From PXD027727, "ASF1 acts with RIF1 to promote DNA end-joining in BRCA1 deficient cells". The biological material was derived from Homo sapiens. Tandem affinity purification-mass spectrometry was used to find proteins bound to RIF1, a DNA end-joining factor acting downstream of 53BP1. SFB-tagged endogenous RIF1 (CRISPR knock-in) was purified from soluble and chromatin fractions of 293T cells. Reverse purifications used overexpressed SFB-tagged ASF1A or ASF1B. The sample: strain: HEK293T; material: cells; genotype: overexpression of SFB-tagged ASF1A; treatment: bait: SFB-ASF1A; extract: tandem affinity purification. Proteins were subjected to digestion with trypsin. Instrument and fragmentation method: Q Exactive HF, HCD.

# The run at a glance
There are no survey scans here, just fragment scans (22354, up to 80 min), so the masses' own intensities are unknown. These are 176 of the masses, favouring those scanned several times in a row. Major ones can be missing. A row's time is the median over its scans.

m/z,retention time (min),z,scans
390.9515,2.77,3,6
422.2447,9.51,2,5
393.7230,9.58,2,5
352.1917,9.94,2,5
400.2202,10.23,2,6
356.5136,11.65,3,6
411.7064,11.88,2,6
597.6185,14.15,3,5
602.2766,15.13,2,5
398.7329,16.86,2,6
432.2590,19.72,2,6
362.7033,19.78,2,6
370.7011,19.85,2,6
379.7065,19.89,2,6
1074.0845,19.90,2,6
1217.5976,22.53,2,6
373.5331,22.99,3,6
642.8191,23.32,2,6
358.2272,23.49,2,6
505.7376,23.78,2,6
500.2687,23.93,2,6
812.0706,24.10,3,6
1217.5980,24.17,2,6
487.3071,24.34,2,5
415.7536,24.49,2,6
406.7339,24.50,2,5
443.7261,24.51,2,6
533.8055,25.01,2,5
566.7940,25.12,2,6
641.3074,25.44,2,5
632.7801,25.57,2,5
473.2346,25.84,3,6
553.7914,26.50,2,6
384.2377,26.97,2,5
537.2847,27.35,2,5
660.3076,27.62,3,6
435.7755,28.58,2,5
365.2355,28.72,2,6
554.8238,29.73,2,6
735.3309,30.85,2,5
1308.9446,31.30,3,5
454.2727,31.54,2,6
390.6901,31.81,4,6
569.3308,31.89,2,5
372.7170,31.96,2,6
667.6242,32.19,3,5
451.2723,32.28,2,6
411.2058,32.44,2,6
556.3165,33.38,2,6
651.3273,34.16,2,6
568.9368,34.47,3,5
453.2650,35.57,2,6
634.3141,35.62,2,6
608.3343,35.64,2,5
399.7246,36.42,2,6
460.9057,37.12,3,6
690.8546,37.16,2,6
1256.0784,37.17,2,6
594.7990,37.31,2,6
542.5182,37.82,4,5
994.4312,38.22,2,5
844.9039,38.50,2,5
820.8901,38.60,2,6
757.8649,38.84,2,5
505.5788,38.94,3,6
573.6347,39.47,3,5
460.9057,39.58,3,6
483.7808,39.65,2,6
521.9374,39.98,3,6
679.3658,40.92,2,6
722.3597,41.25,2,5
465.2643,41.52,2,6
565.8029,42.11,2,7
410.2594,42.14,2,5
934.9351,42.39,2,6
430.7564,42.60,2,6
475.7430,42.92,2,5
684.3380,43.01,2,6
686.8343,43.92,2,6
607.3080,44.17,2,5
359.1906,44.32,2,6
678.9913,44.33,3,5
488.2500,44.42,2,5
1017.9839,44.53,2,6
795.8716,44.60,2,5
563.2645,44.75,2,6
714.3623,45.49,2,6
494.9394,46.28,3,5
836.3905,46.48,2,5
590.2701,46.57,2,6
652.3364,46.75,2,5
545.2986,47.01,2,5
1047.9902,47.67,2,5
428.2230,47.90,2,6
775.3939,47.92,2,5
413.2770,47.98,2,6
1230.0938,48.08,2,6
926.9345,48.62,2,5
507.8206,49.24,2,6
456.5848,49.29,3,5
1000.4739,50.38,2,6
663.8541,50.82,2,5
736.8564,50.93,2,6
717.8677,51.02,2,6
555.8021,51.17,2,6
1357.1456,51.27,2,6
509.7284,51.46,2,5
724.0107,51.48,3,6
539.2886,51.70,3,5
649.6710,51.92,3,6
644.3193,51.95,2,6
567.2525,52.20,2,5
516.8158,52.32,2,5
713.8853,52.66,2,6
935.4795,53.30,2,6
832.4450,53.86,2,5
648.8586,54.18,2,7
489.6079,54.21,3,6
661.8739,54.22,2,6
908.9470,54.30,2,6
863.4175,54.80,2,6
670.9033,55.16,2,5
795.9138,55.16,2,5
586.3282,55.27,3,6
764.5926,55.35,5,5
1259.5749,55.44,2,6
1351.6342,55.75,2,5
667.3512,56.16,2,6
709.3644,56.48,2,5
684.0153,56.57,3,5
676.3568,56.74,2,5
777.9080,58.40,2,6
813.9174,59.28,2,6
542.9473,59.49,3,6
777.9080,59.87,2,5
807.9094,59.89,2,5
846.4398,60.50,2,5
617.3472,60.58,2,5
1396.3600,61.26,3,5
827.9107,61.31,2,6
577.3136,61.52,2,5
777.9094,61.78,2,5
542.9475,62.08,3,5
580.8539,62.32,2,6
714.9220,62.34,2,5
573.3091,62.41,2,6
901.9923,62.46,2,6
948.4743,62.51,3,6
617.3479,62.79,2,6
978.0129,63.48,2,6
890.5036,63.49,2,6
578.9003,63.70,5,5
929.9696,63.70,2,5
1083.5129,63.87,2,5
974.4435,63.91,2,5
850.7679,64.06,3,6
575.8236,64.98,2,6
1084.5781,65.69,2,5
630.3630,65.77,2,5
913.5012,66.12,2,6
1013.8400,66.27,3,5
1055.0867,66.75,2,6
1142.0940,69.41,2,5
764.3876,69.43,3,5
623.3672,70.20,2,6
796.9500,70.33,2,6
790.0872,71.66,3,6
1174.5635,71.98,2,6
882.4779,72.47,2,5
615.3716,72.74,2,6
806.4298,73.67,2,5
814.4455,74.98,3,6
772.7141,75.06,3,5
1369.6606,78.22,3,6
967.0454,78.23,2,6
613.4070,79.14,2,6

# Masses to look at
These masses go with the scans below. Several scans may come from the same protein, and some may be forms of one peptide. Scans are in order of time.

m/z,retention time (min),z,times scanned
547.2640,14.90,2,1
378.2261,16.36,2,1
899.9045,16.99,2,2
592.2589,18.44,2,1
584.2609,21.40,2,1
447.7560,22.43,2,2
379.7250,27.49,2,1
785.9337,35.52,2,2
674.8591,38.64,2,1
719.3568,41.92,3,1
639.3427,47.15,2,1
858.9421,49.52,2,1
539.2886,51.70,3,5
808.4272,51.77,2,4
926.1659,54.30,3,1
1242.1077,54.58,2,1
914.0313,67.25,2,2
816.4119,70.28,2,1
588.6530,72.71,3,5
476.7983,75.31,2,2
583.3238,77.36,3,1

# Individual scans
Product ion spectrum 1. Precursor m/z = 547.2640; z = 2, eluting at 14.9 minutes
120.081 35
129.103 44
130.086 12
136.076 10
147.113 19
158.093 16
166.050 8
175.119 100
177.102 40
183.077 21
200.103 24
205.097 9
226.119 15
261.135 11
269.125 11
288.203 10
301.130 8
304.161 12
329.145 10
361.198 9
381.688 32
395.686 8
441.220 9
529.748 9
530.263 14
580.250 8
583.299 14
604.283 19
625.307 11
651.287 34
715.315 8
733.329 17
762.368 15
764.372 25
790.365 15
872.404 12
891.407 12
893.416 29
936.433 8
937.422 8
Candidate sequences:
1. GFREYHER | confident
From: Histone acetyltransferase type B catalytic subunit (HAT1, O14929)
Peak identities: imm(F) (120.08) | imm(Y) (136.08) | y1-NH3 (158.09) | y1 (175.12) | a2 (177.10) | b2 (205.10) | int YH (301.13) | y2 (304.16) | b3 (361.20) | b6^2 (395.69) | y3 (441.22) | y4 (604.28) | y5-H2O (715.32) | y5 (733.33) | a6 (762.37) | b6 (790.37) | y6-NH3 (872.40)

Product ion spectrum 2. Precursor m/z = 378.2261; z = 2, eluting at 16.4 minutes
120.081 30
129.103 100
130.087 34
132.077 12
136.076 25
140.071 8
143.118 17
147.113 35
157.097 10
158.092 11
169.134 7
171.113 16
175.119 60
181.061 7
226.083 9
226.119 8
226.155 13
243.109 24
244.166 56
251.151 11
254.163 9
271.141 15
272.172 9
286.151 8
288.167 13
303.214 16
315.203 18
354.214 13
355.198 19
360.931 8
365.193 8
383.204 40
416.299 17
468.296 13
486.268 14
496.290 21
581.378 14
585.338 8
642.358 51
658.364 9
Candidate sequences:
1. IGVNQPK | confident
From: T-complex protein 1 subunit beta (CCT2, P78371)
Peak identities: y1-H2O (129.10) | y1-NH3 (130.09) | a2 (143.12) | y1 (147.11) | b2 (171.11) | y2-H2O (226.16) | y2 (244.17) | int GVN (271.14) | y3-H2O (354.21) | y3-NH3 (355.20) | y4 (486.27) | y5 (585.34) | y6 (642.36)

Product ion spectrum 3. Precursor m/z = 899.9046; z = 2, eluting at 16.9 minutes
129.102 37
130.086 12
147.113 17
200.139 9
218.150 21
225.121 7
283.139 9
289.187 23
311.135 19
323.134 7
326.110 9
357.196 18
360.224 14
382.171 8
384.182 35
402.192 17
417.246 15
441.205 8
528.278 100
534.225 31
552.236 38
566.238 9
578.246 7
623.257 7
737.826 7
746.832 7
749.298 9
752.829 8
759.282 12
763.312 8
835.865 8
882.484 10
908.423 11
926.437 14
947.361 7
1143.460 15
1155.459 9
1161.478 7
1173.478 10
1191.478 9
Candidate sequences: unknown

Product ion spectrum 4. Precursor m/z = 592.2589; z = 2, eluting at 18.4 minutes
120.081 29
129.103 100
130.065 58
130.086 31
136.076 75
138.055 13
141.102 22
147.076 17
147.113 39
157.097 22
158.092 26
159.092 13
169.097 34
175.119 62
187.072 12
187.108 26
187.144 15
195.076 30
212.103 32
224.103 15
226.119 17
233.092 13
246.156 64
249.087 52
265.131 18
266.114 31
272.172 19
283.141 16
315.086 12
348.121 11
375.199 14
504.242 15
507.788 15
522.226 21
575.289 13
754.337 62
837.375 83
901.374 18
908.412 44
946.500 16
Candidate sequences:
1. NPAM[Oxidation]YSEEAR | confident
From: E3 ubiquitin-protein ligase XIAP (XIAP, P98170)
Peak identities: imm(Y) (136.08) | y1-NH3 (158.09) | y1 (175.12) | b2-NH3 (195.08) | b2 (212.10) | y2 (246.16) | b3-H2O (265.13) | b3-NH3 (266.11) | b3 (283.14) | y3 (375.20) | y4 (504.24) | y6 (754.34) | y7-CH4SO (837.38) | y7 (901.37) | y8-CH4SO (908.41)

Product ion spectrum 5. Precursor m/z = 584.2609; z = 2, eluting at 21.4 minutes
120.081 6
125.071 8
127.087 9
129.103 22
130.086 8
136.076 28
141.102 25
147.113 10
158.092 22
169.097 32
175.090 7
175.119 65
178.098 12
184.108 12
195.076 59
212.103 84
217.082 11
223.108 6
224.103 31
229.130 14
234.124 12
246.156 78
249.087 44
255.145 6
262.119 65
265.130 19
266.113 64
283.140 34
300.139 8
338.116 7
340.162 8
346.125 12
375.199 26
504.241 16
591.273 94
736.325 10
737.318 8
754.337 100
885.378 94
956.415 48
Relative to scan 4, this peptide measures about 16.00 Da lighter. The peaks in common include scan 4's b2, b3, y1, y2, y3, y4 and y6. Shifted by that mass: scan 4's y7 to 885.38.
Candidate sequences:
1. NPAMYSEEAR | confident
From: E3 ubiquitin-protein ligase XIAP (XIAP, P98170)
Peak identities: imm(Y) (136.08) | int PA-CO (141.10) | y1-NH3 (158.09) | int PA (169.10) | y1 (175.12) | a2 (184.11) | b2-NH3 (195.08) | b2 (212.10) | int SE (217.08) | y2-NH3 (229.13) | y2 (246.16) | a3 (255.15) | b3-H2O (265.13) | b3-NH3 (266.11) | b3 (283.14) | int PAM (300.14) | int SEE (346.13) | y3 (375.20) | y4 (504.24) | y5 (591.27) | y6-H2O (736.33) | y6 (754.34) | y7 (885.38) | y8 (956.42)

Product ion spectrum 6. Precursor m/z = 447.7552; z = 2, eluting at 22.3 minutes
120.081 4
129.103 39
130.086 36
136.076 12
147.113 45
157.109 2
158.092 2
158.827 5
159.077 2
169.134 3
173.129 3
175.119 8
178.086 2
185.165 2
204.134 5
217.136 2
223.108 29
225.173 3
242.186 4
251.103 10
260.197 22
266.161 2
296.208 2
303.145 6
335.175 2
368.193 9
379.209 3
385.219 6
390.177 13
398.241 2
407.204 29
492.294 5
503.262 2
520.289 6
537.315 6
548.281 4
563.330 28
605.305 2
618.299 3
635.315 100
Candidate sequences:
1. SYRLDIK | probable
From: Histone acetyltransferase type B catalytic subunit (HAT1, O14929)
Peak identities: y1-H2O (129.10) | y1-NH3 (130.09) | imm(Y) (136.08) | y1 (147.11) | a2 (223.11) | y2-H2O (242.19) | b2 (251.10) | y2 (260.20) | a3 (379.21) | int RLD (385.22) | b3-NH3 (390.18) | b3 (407.20) | a4 (492.29) | b4-NH3 (503.26) | b4 (520.29) | int YRLD (548.28) | b5 (635.32)

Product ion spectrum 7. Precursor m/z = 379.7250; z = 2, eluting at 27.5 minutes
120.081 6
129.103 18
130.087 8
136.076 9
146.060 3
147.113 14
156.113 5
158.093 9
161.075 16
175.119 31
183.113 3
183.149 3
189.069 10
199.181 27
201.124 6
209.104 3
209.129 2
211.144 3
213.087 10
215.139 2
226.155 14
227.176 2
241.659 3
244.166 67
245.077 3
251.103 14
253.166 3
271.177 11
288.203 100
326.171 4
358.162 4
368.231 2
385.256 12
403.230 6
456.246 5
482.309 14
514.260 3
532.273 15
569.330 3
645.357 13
Candidate sequences:
1. KVPEASK | unlikely
2. LIPGSSGK | unlikely
From: Microtubule-associated protein 1A (MAP1A, P78559) (or a close relative), if the peptide is right
Peak identities, taking the likeliest candidate: y1-H2O (129.10) | y1-NH3 (130.09) | y1 (147.11) | y4-NH3^2 (209.10) | b2-NH3 (211.14) | y5-NH3 (514.26)

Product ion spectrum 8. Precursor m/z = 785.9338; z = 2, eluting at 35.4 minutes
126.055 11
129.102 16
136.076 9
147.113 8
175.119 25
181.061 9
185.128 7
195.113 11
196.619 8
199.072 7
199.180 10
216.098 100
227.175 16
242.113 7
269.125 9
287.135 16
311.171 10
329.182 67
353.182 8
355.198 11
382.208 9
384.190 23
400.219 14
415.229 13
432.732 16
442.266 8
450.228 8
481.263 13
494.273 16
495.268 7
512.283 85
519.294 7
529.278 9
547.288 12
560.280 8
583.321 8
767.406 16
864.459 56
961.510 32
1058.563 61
Candidate sequences:
1. SQLLAPPPPSAPPGNK | confident
From: YLP motif-containing protein 1 (YLPM1, P49750)
Peak identities: y1-H2O (129.10) | y1 (147.11) | int LA (185.13) | int PP (195.11) | b2-NH3 (199.07) | int LL-CO (199.18) | b2 (216.10) | int LL (227.18) | int PGN (269.13) | b3-H2O (311.17) | b3 (329.18) | int PPSA (353.18) | y4 (415.23) | y9^2 (432.73) | b4 (442.27) | y10^2 (481.26) | y5 (512.28) | int PPPPSA (547.29) | y6 (583.32) | y8 (767.41) | y9 (864.46) | y10 (961.51) | y11 (1058.56)

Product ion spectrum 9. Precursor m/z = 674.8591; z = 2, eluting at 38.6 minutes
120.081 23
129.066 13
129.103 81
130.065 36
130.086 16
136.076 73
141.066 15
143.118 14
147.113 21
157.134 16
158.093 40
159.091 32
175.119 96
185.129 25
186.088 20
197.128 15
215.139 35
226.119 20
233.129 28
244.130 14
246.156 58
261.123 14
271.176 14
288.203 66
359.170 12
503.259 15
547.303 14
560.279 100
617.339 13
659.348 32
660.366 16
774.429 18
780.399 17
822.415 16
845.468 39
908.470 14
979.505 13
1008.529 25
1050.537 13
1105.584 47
Candidate sequences:
1. KDPYANLMLQR | confident
From: Protein PAT1 homolog 1 (PATL1, Q86TB9)
Peak identities: imm(Y) (136.08) | y1-NH3 (158.09) | y1 (175.12) | b2-H2O (226.12) | b2 (244.13) | y4 (547.30) | y6 (774.43) | y7 (845.47) | y8 (1008.53) | y9 (1105.58)

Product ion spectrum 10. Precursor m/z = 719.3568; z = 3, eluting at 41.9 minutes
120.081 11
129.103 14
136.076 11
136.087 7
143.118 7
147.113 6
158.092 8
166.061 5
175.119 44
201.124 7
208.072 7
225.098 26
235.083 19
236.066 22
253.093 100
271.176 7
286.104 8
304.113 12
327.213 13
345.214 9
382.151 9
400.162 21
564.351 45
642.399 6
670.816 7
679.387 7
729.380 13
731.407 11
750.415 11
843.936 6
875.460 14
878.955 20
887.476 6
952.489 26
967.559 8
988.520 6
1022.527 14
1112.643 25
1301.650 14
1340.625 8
Candidate sequences:
1. DHFALDRPSETHADYLLR | confident
From: E3 ubiquitin-protein ligase XIAP (XIAP, P98170)
Peak identities: imm(F) (120.08) | imm(Y) (136.08) | y1-NH3 (158.09) | y1 (175.12) | a2 (225.10) | b2-H2O (235.08) | b2 (253.09) | y2-NH3 (271.18) | b3-H2O (382.15) | b3 (400.16) | y4 (564.35) | y12^2 (729.38) | y6 (750.42) | y15^2 (878.96) | y7 (887.48) | y16^2 (952.49) | y8 (988.52) | y11 (1301.65)

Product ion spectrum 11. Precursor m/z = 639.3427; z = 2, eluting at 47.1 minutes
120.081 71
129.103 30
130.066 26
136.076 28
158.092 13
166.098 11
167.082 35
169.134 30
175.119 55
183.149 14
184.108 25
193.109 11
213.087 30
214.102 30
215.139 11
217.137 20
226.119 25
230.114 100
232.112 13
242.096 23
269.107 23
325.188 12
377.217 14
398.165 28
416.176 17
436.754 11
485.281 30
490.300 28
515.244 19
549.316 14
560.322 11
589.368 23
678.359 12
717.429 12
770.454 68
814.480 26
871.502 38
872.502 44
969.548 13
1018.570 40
Candidate sequences:
1. QMFGPQVLTTR | probable
From: G protein pathway suppressor 2 (GPS2, Q13227)
Peak identities: imm(F) (120.08) | y1-NH3 (158.09) | y1 (175.12) | a2 (232.11) | b2-H2O (242.10) | int PQV (325.19) | y3 (377.22) | y4 (490.30) | y5 (589.37) | y6 (717.43) | y7 (814.48) | y8 (871.50) | y9 (1018.57)

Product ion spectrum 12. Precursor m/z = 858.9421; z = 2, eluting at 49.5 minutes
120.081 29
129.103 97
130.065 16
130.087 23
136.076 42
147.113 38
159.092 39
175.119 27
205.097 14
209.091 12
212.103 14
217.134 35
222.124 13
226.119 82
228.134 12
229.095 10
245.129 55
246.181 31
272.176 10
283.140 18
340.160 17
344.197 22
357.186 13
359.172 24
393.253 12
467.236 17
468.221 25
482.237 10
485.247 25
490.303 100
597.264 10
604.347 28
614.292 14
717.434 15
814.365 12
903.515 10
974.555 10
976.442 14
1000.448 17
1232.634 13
Candidate sequences:
1. GGNKQEEAWINPFVK | confident
From: Trinucleotide repeat-containing gene 6A protein (TNRC6A, Q8NDV7)
Peak identities: imm(F) (120.08) | y1-H2O (129.10) | y1-NH3 (130.09) | y1 (147.11) | imm(W) (159.09) | int NP (212.10) | int PF-CO (217.13) | int IN (228.13) | b3 (229.10) | int PF (245.13) | y2 (246.18) | b4-NH3 (340.16) | int PFV (344.20) | b4 (357.19) | int NPF (359.17) | y3 (393.25) | b5-H2O (467.24) | b5-NH3 (468.22) | b5 (485.25) | y4 (490.30) | b6-NH3 (597.26) | y5 (604.35) | b6 (614.29) | y6 (717.43) | b8 (814.37) | y7 (903.52) | y8 (974.56) | b9 (1000.45) | y10 (1232.63)

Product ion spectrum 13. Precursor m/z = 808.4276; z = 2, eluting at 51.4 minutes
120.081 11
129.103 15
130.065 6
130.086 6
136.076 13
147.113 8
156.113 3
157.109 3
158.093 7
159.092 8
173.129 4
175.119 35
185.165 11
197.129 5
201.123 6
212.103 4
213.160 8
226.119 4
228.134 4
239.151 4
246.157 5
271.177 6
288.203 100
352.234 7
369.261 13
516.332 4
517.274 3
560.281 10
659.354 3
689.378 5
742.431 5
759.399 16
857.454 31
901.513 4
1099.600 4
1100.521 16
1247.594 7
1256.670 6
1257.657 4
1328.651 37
Candidate sequences:
1. LVRFPEDLENDIR | confident
From: Histone acetyltransferase type B catalytic subunit (HAT1, O14929)
Peak identities: imm(F) (120.08) | y1-H2O (157.11) | y1-NH3 (158.09) | y1 (175.12) | a2 (185.17) | b2 (213.16) | y2-NH3 (271.18) | y2 (288.20) | b3-NH3 (352.23) | b3 (369.26) | b4 (516.33) | y4 (517.27) | b6 (742.43) | y6 (759.40) | b7 (857.45) | y9 (1100.52) | y10 (1247.59) | b11 (1328.65)

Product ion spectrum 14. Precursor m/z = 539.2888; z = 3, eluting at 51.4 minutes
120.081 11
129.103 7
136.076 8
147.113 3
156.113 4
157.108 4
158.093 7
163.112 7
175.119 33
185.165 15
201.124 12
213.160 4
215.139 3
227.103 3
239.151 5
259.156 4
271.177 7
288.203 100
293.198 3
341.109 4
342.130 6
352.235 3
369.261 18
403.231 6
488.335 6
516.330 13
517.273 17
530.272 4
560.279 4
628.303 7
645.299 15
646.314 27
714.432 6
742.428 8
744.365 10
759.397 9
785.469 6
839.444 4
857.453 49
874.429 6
Same neutral mass as scan 13, in a different charge state and at about the same time. Shared peaks include scan 13's b3, b4, b6, b7, y1, y2, y4 and y6.
Candidate sequences:
1. LVRFPEDLENDIR | confident
From: Histone acetyltransferase type B catalytic subunit (HAT1, O14929)
Peak identities: imm(F) (120.08) | y1-H2O (157.11) | y1-NH3 (158.09) | y1 (175.12) | a2 (185.17) | b2 (213.16) | int PE (227.10) | y2-NH3 (271.18) | y2 (288.20) | int PED (342.13) | b3-NH3 (352.24) | b3 (369.26) | y3 (403.23) | a4 (488.34) | b4 (516.33) | y4 (517.27) | int RFPE (530.27) | y5-H2O (628.30) | y5 (646.31) | a6 (714.43) | b6 (742.43) | y6 (759.40) | b7-H2O (839.44) | b7 (857.45) | y7 (874.43)

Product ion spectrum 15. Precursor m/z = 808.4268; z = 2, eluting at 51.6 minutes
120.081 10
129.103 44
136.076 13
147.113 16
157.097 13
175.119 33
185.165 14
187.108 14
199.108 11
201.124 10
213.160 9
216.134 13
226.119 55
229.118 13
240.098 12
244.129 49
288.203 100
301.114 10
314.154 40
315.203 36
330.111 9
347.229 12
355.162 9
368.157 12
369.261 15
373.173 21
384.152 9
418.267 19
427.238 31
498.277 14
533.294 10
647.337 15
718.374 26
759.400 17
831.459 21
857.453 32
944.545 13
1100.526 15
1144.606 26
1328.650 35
Same precursor as scan 13 and at about the same time. The peaks in common include scan 13's b2, b3, b7, b11, y1, y2, y6 and y9.
Candidate sequences:
1. LVRFPEDLENDIR | confident
From: Histone acetyltransferase type B catalytic subunit (HAT1, O14929)
Peak identities: imm(F) (120.08) | y1 (175.12) | a2 (185.17) | b2 (213.16) | y2 (288.20) | b3 (369.26) | y6 (759.40) | b7 (857.45) | y9 (1100.53) | b11 (1328.65)

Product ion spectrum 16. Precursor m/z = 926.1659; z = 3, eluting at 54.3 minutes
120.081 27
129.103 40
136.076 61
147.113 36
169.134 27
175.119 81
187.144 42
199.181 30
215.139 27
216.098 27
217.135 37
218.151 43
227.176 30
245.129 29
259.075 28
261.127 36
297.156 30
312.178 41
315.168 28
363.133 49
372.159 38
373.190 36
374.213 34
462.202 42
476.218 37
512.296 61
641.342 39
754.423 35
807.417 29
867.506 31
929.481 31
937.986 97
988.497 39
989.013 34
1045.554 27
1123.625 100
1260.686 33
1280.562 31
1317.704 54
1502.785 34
Candidate sequences:
1. VSQM[Oxidation]LILTPFQGQGHGAQLLETVHR | probable
From: Histone acetyltransferase type B catalytic subunit (HAT1, O14929)
Peak identities: imm(F) (120.08) | y1 (175.12) | int LT-CO (187.14) | int LI-CO (199.18) | int LT (215.14) | int SQ (216.10) | int PF-CO (217.14) | int LI (227.18) | int PF (245.13) | int M[Oxidation]L (261.13) | b3-H2O (297.16) | y2 (312.18) | b3 (315.17) | int SQM[Oxidation] (363.13) | int PFQ (373.19) | int M[Oxidation]LI (374.21) | b4 (462.20) | int SQM[Oxidation]L (476.22) | y4 (512.30) | y5 (641.34) | y6 (754.42) | y15-NH3^2 (807.42) | y7 (867.51) | y17-NH3^2 (929.48) | y17^2 (937.99) | y10 (1123.63) | y11 (1260.69) | y12 (1317.70) | y14 (1502.79)

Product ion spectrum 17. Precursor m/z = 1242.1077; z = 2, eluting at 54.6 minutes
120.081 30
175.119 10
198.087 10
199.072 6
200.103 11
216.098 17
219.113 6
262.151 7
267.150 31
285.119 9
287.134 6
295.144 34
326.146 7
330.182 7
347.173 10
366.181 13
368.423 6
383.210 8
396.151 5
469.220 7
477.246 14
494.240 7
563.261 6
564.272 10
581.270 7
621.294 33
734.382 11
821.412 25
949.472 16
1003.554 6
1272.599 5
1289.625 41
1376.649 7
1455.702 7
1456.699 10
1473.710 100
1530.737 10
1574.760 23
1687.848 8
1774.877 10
Candidate sequences:
1. FFAQSQSLTPSPGWQSLGSSQSR | confident
From: Trinucleotide repeat-containing gene 6A protein (TNRC6A, Q8NDV7)
Peak identities: imm(F) (120.08) | y1 (175.12) | int QS-H2O (198.09) | int AQ (200.10) | int QS (216.10) | int FA (219.11) | y2 (262.15) | a2 (267.15) | int AQS (287.13) | b2 (295.14) | int FAQ (347.17) | b3 (366.18) | int PGWQ (469.22) | y4 (477.25) | b4 (494.24) | b5-H2O (563.26) | y5 (564.27) | b5 (581.27) | y6 (621.29) | y7 (734.38) | y8 (821.41) | y9 (949.47) | y12-NH3 (1272.60) | y12 (1289.63) | y13 (1376.65) | y14-H2O (1455.70) | y14-H2O+i (1456.70) | y14 (1473.71) | y15 (1574.76) | y16 (1687.85) | y17 (1774.88)

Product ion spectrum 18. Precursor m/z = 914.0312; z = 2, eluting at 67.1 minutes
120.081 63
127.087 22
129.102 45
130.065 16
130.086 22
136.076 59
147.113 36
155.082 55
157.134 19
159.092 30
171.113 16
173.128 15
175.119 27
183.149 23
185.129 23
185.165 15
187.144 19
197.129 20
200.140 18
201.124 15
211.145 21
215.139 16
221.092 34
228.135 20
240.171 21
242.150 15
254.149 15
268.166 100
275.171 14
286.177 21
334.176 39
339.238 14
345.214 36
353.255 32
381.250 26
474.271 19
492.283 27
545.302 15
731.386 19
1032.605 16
Candidate sequences:
1. GPLIVDTVSAESLSVLVK | probable
From: Alanine--tRNA ligase, mitochondrial (AARS2, Q5JTZ9)
Peak identities: a2 (127.09) | y1-H2O (129.10) | y1-NH3 (130.09) | y1 (147.11) | b2 (155.08) | a3 (240.17) | b3 (268.17) | a4 (353.26) | b4 (381.25)

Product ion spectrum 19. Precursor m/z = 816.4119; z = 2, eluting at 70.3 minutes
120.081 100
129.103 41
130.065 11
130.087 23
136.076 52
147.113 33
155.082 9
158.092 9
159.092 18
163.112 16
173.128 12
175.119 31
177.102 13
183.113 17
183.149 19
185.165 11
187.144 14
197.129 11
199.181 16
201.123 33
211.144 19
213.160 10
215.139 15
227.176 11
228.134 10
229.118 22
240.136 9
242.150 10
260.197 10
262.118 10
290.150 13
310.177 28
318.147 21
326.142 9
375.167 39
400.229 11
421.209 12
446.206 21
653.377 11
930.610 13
Candidate sequences:
1. [Acetyl]-AGFGAMEKFLVEYK | probable
From: Histone acetyltransferase type B catalytic subunit (HAT1, O14929)
Peak identities: imm(F) (120.08) | y1-H2O (129.10) | y1-NH3 (130.09) | imm(Y) (136.08) | y1 (147.11) | int LV-CO (185.17) | int VE-CO (201.12) | int LV (213.16) | int VE (229.12) | int GFG (262.12) | a3 (290.15) | y2 (310.18) | b3 (318.15) | b4 (375.17) | y3-H2O (421.21) | b5 (446.21)

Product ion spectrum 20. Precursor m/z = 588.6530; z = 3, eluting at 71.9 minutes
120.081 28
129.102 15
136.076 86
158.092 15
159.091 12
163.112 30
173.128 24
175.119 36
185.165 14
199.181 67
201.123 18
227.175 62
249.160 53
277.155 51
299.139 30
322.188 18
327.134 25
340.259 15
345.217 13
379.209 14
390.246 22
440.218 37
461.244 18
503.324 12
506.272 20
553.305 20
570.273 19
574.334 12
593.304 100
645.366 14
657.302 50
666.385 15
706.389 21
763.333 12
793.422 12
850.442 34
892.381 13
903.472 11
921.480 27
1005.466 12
Candidate sequences:
1. ILLYYIAGSLSTM[Oxidation]FR | confident
From: Histone acetyltransferase type B catalytic subunit (HAT1, O14929)
Peak identities: imm(F) (120.08) | imm(Y) (136.08) | y1-NH3 (158.09) | y1 (175.12) | a2 (199.18) | b2 (227.18) | y2 (322.19) | b3 (340.26) | int LYY (440.22) | b4 (503.32) | y4-CH4SO (506.27) | int LLYY (553.31) | y4 (570.27) | y5-CH4SO (593.30) | y5 (657.30) | b5 (666.39) | y6-CH4SO (706.39) | y7-CH4SO (793.42) | y8-CH4SO (850.44) | y9-CH4SO (921.48)

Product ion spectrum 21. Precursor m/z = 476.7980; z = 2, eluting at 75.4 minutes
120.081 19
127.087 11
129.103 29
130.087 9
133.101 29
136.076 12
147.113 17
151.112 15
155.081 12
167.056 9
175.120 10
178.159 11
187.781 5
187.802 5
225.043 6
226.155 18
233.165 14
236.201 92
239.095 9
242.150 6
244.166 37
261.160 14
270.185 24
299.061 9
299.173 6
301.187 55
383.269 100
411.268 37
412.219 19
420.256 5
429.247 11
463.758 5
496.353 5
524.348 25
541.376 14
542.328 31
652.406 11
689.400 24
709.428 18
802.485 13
Candidate sequences:
1. IPLSLNAPK | confident
From: Zinc finger and BTB domain-containing protein 32 (ZBTB32, Q9Y2Y4)
Peak identities: y1-H2O (129.10) | y1-NH3 (130.09) | y1 (147.11) | y2-H2O (226.16) | y2 (244.17) | int LNA (299.17) | a4 (383.27) | b4 (411.27) | y4-NH3 (412.22) | y8^2 (420.26) | y4 (429.25) | a5 (496.35) | b5 (524.35) | y5 (542.33) | b7 (709.43)

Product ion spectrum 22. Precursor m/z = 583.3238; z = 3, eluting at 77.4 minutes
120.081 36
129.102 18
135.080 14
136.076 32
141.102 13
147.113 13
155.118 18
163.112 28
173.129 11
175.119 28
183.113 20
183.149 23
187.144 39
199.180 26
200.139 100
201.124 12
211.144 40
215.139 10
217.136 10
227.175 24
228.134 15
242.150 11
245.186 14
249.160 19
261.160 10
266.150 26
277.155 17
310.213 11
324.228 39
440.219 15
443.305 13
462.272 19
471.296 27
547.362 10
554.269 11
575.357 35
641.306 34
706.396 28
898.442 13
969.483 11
Against scan 20, this peptide measures about 15.99 Da lighter. The peaks in common include scan 20's b2 and y1. Moved by the same mass: that scan's y5 to 641.31.
Candidate sequences:
1. ILLYYIAGSLSTMFR | probable
From: Histone acetyltransferase type B catalytic subunit (HAT1, O14929)
Peak identities: imm(F) (120.08) | imm(Y) (136.08) | y1 (175.12) | a2 (199.18) | b2 (227.18) | int IAG (242.15) | int LYY (440.22) | y4 (554.27) | y5 (641.31) | y8 (898.44) | y9 (969.48)

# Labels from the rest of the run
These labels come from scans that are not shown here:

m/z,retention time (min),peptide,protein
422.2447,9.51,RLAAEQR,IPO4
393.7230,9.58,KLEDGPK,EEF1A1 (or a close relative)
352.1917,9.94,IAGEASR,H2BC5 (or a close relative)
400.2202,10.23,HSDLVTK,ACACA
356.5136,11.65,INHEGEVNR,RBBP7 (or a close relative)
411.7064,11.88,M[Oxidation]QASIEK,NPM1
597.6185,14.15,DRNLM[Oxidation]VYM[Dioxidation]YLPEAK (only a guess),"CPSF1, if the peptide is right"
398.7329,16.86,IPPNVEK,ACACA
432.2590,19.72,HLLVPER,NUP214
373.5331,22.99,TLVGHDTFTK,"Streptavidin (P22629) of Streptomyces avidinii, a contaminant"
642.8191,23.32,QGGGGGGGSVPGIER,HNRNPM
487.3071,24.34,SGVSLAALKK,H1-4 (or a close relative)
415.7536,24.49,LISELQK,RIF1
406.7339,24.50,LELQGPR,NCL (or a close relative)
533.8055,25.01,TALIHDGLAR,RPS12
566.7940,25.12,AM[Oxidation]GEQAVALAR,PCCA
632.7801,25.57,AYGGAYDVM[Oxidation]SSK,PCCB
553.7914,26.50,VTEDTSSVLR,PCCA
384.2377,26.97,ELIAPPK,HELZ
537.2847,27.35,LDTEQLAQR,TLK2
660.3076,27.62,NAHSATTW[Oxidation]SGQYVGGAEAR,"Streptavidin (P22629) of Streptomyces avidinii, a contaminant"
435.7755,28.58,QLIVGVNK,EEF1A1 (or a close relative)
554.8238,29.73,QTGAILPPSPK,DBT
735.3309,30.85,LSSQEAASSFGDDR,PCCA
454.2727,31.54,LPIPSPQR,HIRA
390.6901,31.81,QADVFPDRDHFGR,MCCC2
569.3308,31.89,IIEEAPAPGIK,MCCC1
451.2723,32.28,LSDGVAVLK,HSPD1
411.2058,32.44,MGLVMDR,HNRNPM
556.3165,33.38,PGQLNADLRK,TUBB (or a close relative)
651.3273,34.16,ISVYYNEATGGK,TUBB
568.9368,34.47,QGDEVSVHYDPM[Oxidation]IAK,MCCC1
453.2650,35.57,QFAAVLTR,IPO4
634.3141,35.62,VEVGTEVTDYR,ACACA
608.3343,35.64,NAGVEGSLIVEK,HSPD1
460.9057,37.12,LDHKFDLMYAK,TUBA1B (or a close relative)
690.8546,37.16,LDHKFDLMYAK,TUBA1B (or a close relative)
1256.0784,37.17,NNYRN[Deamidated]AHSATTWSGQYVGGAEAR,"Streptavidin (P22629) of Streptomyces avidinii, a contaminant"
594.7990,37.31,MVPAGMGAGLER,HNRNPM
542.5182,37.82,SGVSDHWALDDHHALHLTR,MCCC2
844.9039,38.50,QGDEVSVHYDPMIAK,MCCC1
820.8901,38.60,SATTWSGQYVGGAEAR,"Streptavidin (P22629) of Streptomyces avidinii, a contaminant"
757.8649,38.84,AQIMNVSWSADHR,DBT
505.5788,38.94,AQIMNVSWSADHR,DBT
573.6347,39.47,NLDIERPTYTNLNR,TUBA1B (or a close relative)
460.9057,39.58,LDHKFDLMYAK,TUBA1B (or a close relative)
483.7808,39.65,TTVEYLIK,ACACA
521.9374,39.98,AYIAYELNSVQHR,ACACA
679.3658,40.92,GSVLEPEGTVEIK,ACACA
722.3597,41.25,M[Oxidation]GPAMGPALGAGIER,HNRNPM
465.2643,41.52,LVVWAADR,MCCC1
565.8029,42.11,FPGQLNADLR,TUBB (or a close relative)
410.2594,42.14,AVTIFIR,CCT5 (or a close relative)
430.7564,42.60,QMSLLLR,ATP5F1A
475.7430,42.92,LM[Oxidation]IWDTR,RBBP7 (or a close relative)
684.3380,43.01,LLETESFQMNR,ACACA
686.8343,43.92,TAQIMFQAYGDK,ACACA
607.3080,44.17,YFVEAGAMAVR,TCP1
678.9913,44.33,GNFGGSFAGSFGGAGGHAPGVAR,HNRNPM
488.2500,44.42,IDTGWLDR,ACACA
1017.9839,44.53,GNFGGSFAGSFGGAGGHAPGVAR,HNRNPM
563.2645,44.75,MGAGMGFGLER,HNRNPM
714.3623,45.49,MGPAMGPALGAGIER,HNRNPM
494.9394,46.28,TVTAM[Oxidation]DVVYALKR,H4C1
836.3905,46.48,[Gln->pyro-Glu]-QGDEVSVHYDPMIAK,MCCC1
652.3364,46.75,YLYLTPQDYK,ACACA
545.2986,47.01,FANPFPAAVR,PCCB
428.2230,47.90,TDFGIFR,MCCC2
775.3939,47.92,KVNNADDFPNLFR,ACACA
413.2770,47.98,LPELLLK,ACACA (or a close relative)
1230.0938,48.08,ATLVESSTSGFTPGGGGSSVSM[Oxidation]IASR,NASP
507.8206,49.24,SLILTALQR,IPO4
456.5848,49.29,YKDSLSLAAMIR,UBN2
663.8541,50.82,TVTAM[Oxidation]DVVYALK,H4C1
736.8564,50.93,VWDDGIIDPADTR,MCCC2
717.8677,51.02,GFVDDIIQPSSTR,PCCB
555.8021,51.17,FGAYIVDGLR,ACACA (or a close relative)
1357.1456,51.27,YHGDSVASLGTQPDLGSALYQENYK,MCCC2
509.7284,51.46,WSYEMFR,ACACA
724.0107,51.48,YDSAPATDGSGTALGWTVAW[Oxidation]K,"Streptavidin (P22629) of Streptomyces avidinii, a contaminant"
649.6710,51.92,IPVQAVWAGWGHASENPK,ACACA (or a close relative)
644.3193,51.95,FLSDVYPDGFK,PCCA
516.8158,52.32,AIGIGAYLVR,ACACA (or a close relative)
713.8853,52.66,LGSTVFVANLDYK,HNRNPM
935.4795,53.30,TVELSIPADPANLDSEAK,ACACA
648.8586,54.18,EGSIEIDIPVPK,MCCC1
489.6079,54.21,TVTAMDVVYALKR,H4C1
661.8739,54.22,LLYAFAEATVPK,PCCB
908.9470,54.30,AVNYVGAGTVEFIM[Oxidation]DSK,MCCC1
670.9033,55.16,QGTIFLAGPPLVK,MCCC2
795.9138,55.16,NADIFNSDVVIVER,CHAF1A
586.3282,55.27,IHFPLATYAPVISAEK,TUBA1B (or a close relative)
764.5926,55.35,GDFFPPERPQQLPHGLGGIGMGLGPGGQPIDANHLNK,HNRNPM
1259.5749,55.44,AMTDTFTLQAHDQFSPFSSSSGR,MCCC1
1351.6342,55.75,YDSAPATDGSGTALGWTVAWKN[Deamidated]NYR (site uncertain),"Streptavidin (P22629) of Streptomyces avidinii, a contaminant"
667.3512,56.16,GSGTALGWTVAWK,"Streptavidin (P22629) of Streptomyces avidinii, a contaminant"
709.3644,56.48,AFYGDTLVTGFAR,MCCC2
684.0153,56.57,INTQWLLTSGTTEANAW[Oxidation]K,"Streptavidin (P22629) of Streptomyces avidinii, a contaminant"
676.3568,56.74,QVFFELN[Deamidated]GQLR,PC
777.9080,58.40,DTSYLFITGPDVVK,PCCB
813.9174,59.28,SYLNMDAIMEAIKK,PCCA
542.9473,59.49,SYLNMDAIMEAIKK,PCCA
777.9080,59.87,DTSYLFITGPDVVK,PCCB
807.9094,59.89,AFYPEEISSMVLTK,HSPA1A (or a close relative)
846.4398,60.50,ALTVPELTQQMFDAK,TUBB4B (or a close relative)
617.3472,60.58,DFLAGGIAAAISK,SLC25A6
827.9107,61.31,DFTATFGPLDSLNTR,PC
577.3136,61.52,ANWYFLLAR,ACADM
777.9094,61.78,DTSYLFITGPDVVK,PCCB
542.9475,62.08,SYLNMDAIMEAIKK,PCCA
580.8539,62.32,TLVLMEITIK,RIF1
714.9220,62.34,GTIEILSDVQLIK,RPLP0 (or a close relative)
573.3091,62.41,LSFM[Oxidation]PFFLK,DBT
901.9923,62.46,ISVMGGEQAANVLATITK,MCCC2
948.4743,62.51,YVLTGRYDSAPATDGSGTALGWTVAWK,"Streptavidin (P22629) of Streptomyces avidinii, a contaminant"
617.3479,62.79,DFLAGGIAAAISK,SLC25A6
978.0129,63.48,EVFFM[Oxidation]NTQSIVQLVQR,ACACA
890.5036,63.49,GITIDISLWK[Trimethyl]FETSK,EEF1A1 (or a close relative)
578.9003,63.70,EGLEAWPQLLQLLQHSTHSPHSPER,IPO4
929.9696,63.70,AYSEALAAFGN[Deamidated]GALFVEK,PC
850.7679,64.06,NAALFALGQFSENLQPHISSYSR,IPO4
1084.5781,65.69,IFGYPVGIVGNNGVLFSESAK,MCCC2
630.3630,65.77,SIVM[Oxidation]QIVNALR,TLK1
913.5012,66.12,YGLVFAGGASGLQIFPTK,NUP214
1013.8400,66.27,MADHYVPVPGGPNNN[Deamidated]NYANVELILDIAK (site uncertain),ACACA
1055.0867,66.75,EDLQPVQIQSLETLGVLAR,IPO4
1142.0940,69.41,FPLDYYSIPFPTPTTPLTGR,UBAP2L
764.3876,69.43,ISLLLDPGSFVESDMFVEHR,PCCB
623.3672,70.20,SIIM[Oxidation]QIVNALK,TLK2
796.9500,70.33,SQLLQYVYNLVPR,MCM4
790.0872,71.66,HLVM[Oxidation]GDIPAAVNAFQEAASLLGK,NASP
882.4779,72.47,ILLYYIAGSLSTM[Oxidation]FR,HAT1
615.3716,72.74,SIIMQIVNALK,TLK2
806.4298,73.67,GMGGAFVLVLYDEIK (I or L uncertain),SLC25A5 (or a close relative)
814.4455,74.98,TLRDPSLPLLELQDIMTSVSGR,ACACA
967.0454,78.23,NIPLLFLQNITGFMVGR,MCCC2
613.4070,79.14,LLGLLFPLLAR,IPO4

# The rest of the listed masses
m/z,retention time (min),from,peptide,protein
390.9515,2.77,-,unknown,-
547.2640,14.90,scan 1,GFREYHER,HAT1
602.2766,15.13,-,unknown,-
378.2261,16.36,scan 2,IGVNQPK,CCT2
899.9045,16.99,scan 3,unknown,-
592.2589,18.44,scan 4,NPAM[Oxidation]YSEEAR,XIAP
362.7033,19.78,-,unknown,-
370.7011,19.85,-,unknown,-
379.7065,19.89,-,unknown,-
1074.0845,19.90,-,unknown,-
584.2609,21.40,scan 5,NPAMYSEEAR,XIAP
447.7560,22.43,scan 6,SYRLDIK,HAT1
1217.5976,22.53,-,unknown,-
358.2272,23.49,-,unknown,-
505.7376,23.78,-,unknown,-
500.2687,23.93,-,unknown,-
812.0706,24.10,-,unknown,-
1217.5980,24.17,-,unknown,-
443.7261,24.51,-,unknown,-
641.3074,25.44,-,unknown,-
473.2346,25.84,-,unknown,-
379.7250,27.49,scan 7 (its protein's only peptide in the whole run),KVPEASK (only a guess),"MAP1A (or a close relative), if the peptide is right (rests on one peptide)"
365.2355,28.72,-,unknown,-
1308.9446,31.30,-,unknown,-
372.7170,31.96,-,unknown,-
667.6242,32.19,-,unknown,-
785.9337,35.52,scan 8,SQLLAPPPPSAPPGNK,YLPM1
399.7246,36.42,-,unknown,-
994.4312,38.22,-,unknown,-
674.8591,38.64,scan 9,KDPYANLMLQR,PATL1
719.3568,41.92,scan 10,DHFALDRPSETHADYLLR,XIAP
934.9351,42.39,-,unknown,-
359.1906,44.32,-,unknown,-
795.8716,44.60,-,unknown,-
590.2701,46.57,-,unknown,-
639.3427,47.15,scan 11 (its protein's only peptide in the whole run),QMFGPQVLTTR,GPS2 (rests on one peptide)
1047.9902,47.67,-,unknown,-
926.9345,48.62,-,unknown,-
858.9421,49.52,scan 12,GGNKQEEAWINPFVK,TNRC6A
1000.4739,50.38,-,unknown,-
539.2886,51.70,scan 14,LVRFPEDLENDIR,HAT1
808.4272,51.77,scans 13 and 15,LVRFPEDLENDIR,HAT1
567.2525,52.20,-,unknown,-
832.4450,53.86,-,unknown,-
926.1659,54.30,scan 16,VSQM[Oxidation]LILTPFQGQGHGAQLLETVHR,HAT1
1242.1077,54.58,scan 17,FFAQSQSLTPSPGWQSLGSSQSR,TNRC6A
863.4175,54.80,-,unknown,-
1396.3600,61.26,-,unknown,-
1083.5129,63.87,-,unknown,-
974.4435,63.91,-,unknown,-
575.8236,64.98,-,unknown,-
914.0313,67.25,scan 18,GPLIVDTVSAESLSVLVK,AARS2
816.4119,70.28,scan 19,[Acetyl]-AGFGAMEKFLVEYK,HAT1
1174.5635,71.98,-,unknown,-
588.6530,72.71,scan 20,ILLYYIAGSLSTM[Oxidation]FR,HAT1
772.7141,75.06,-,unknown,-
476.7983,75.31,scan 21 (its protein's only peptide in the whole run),IPLSLNAPK,ZBTB32 (rests on one peptide)
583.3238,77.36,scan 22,ILLYYIAGSLSTMFR,HAT1
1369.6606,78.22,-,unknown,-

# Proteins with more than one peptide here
- Scans 1, 6, 13, 14, 15, 16, 19, 20 and 22: 6 peptides of Histone acetyltransferase type B catalytic subunit (HAT1, O14929). These scans cover residues 2-15, 37-49, 74-88, 170-177, 238-262 and 350-356 of its 419 residues.
- Scans 4, 5 and 10: 2 peptides of E3 ubiquitin-protein ligase XIAP (XIAP, P98170). These scans cover residues 125-142 and 157-166 of its 497 residues.
- Scans 12 and 17: 2 peptides of Trinucleotide repeat-containing gene 6A protein (TNRC6A, Q8NDV7). These scans cover residues 1192-1206 and 1859-1881 of its 1962 residues.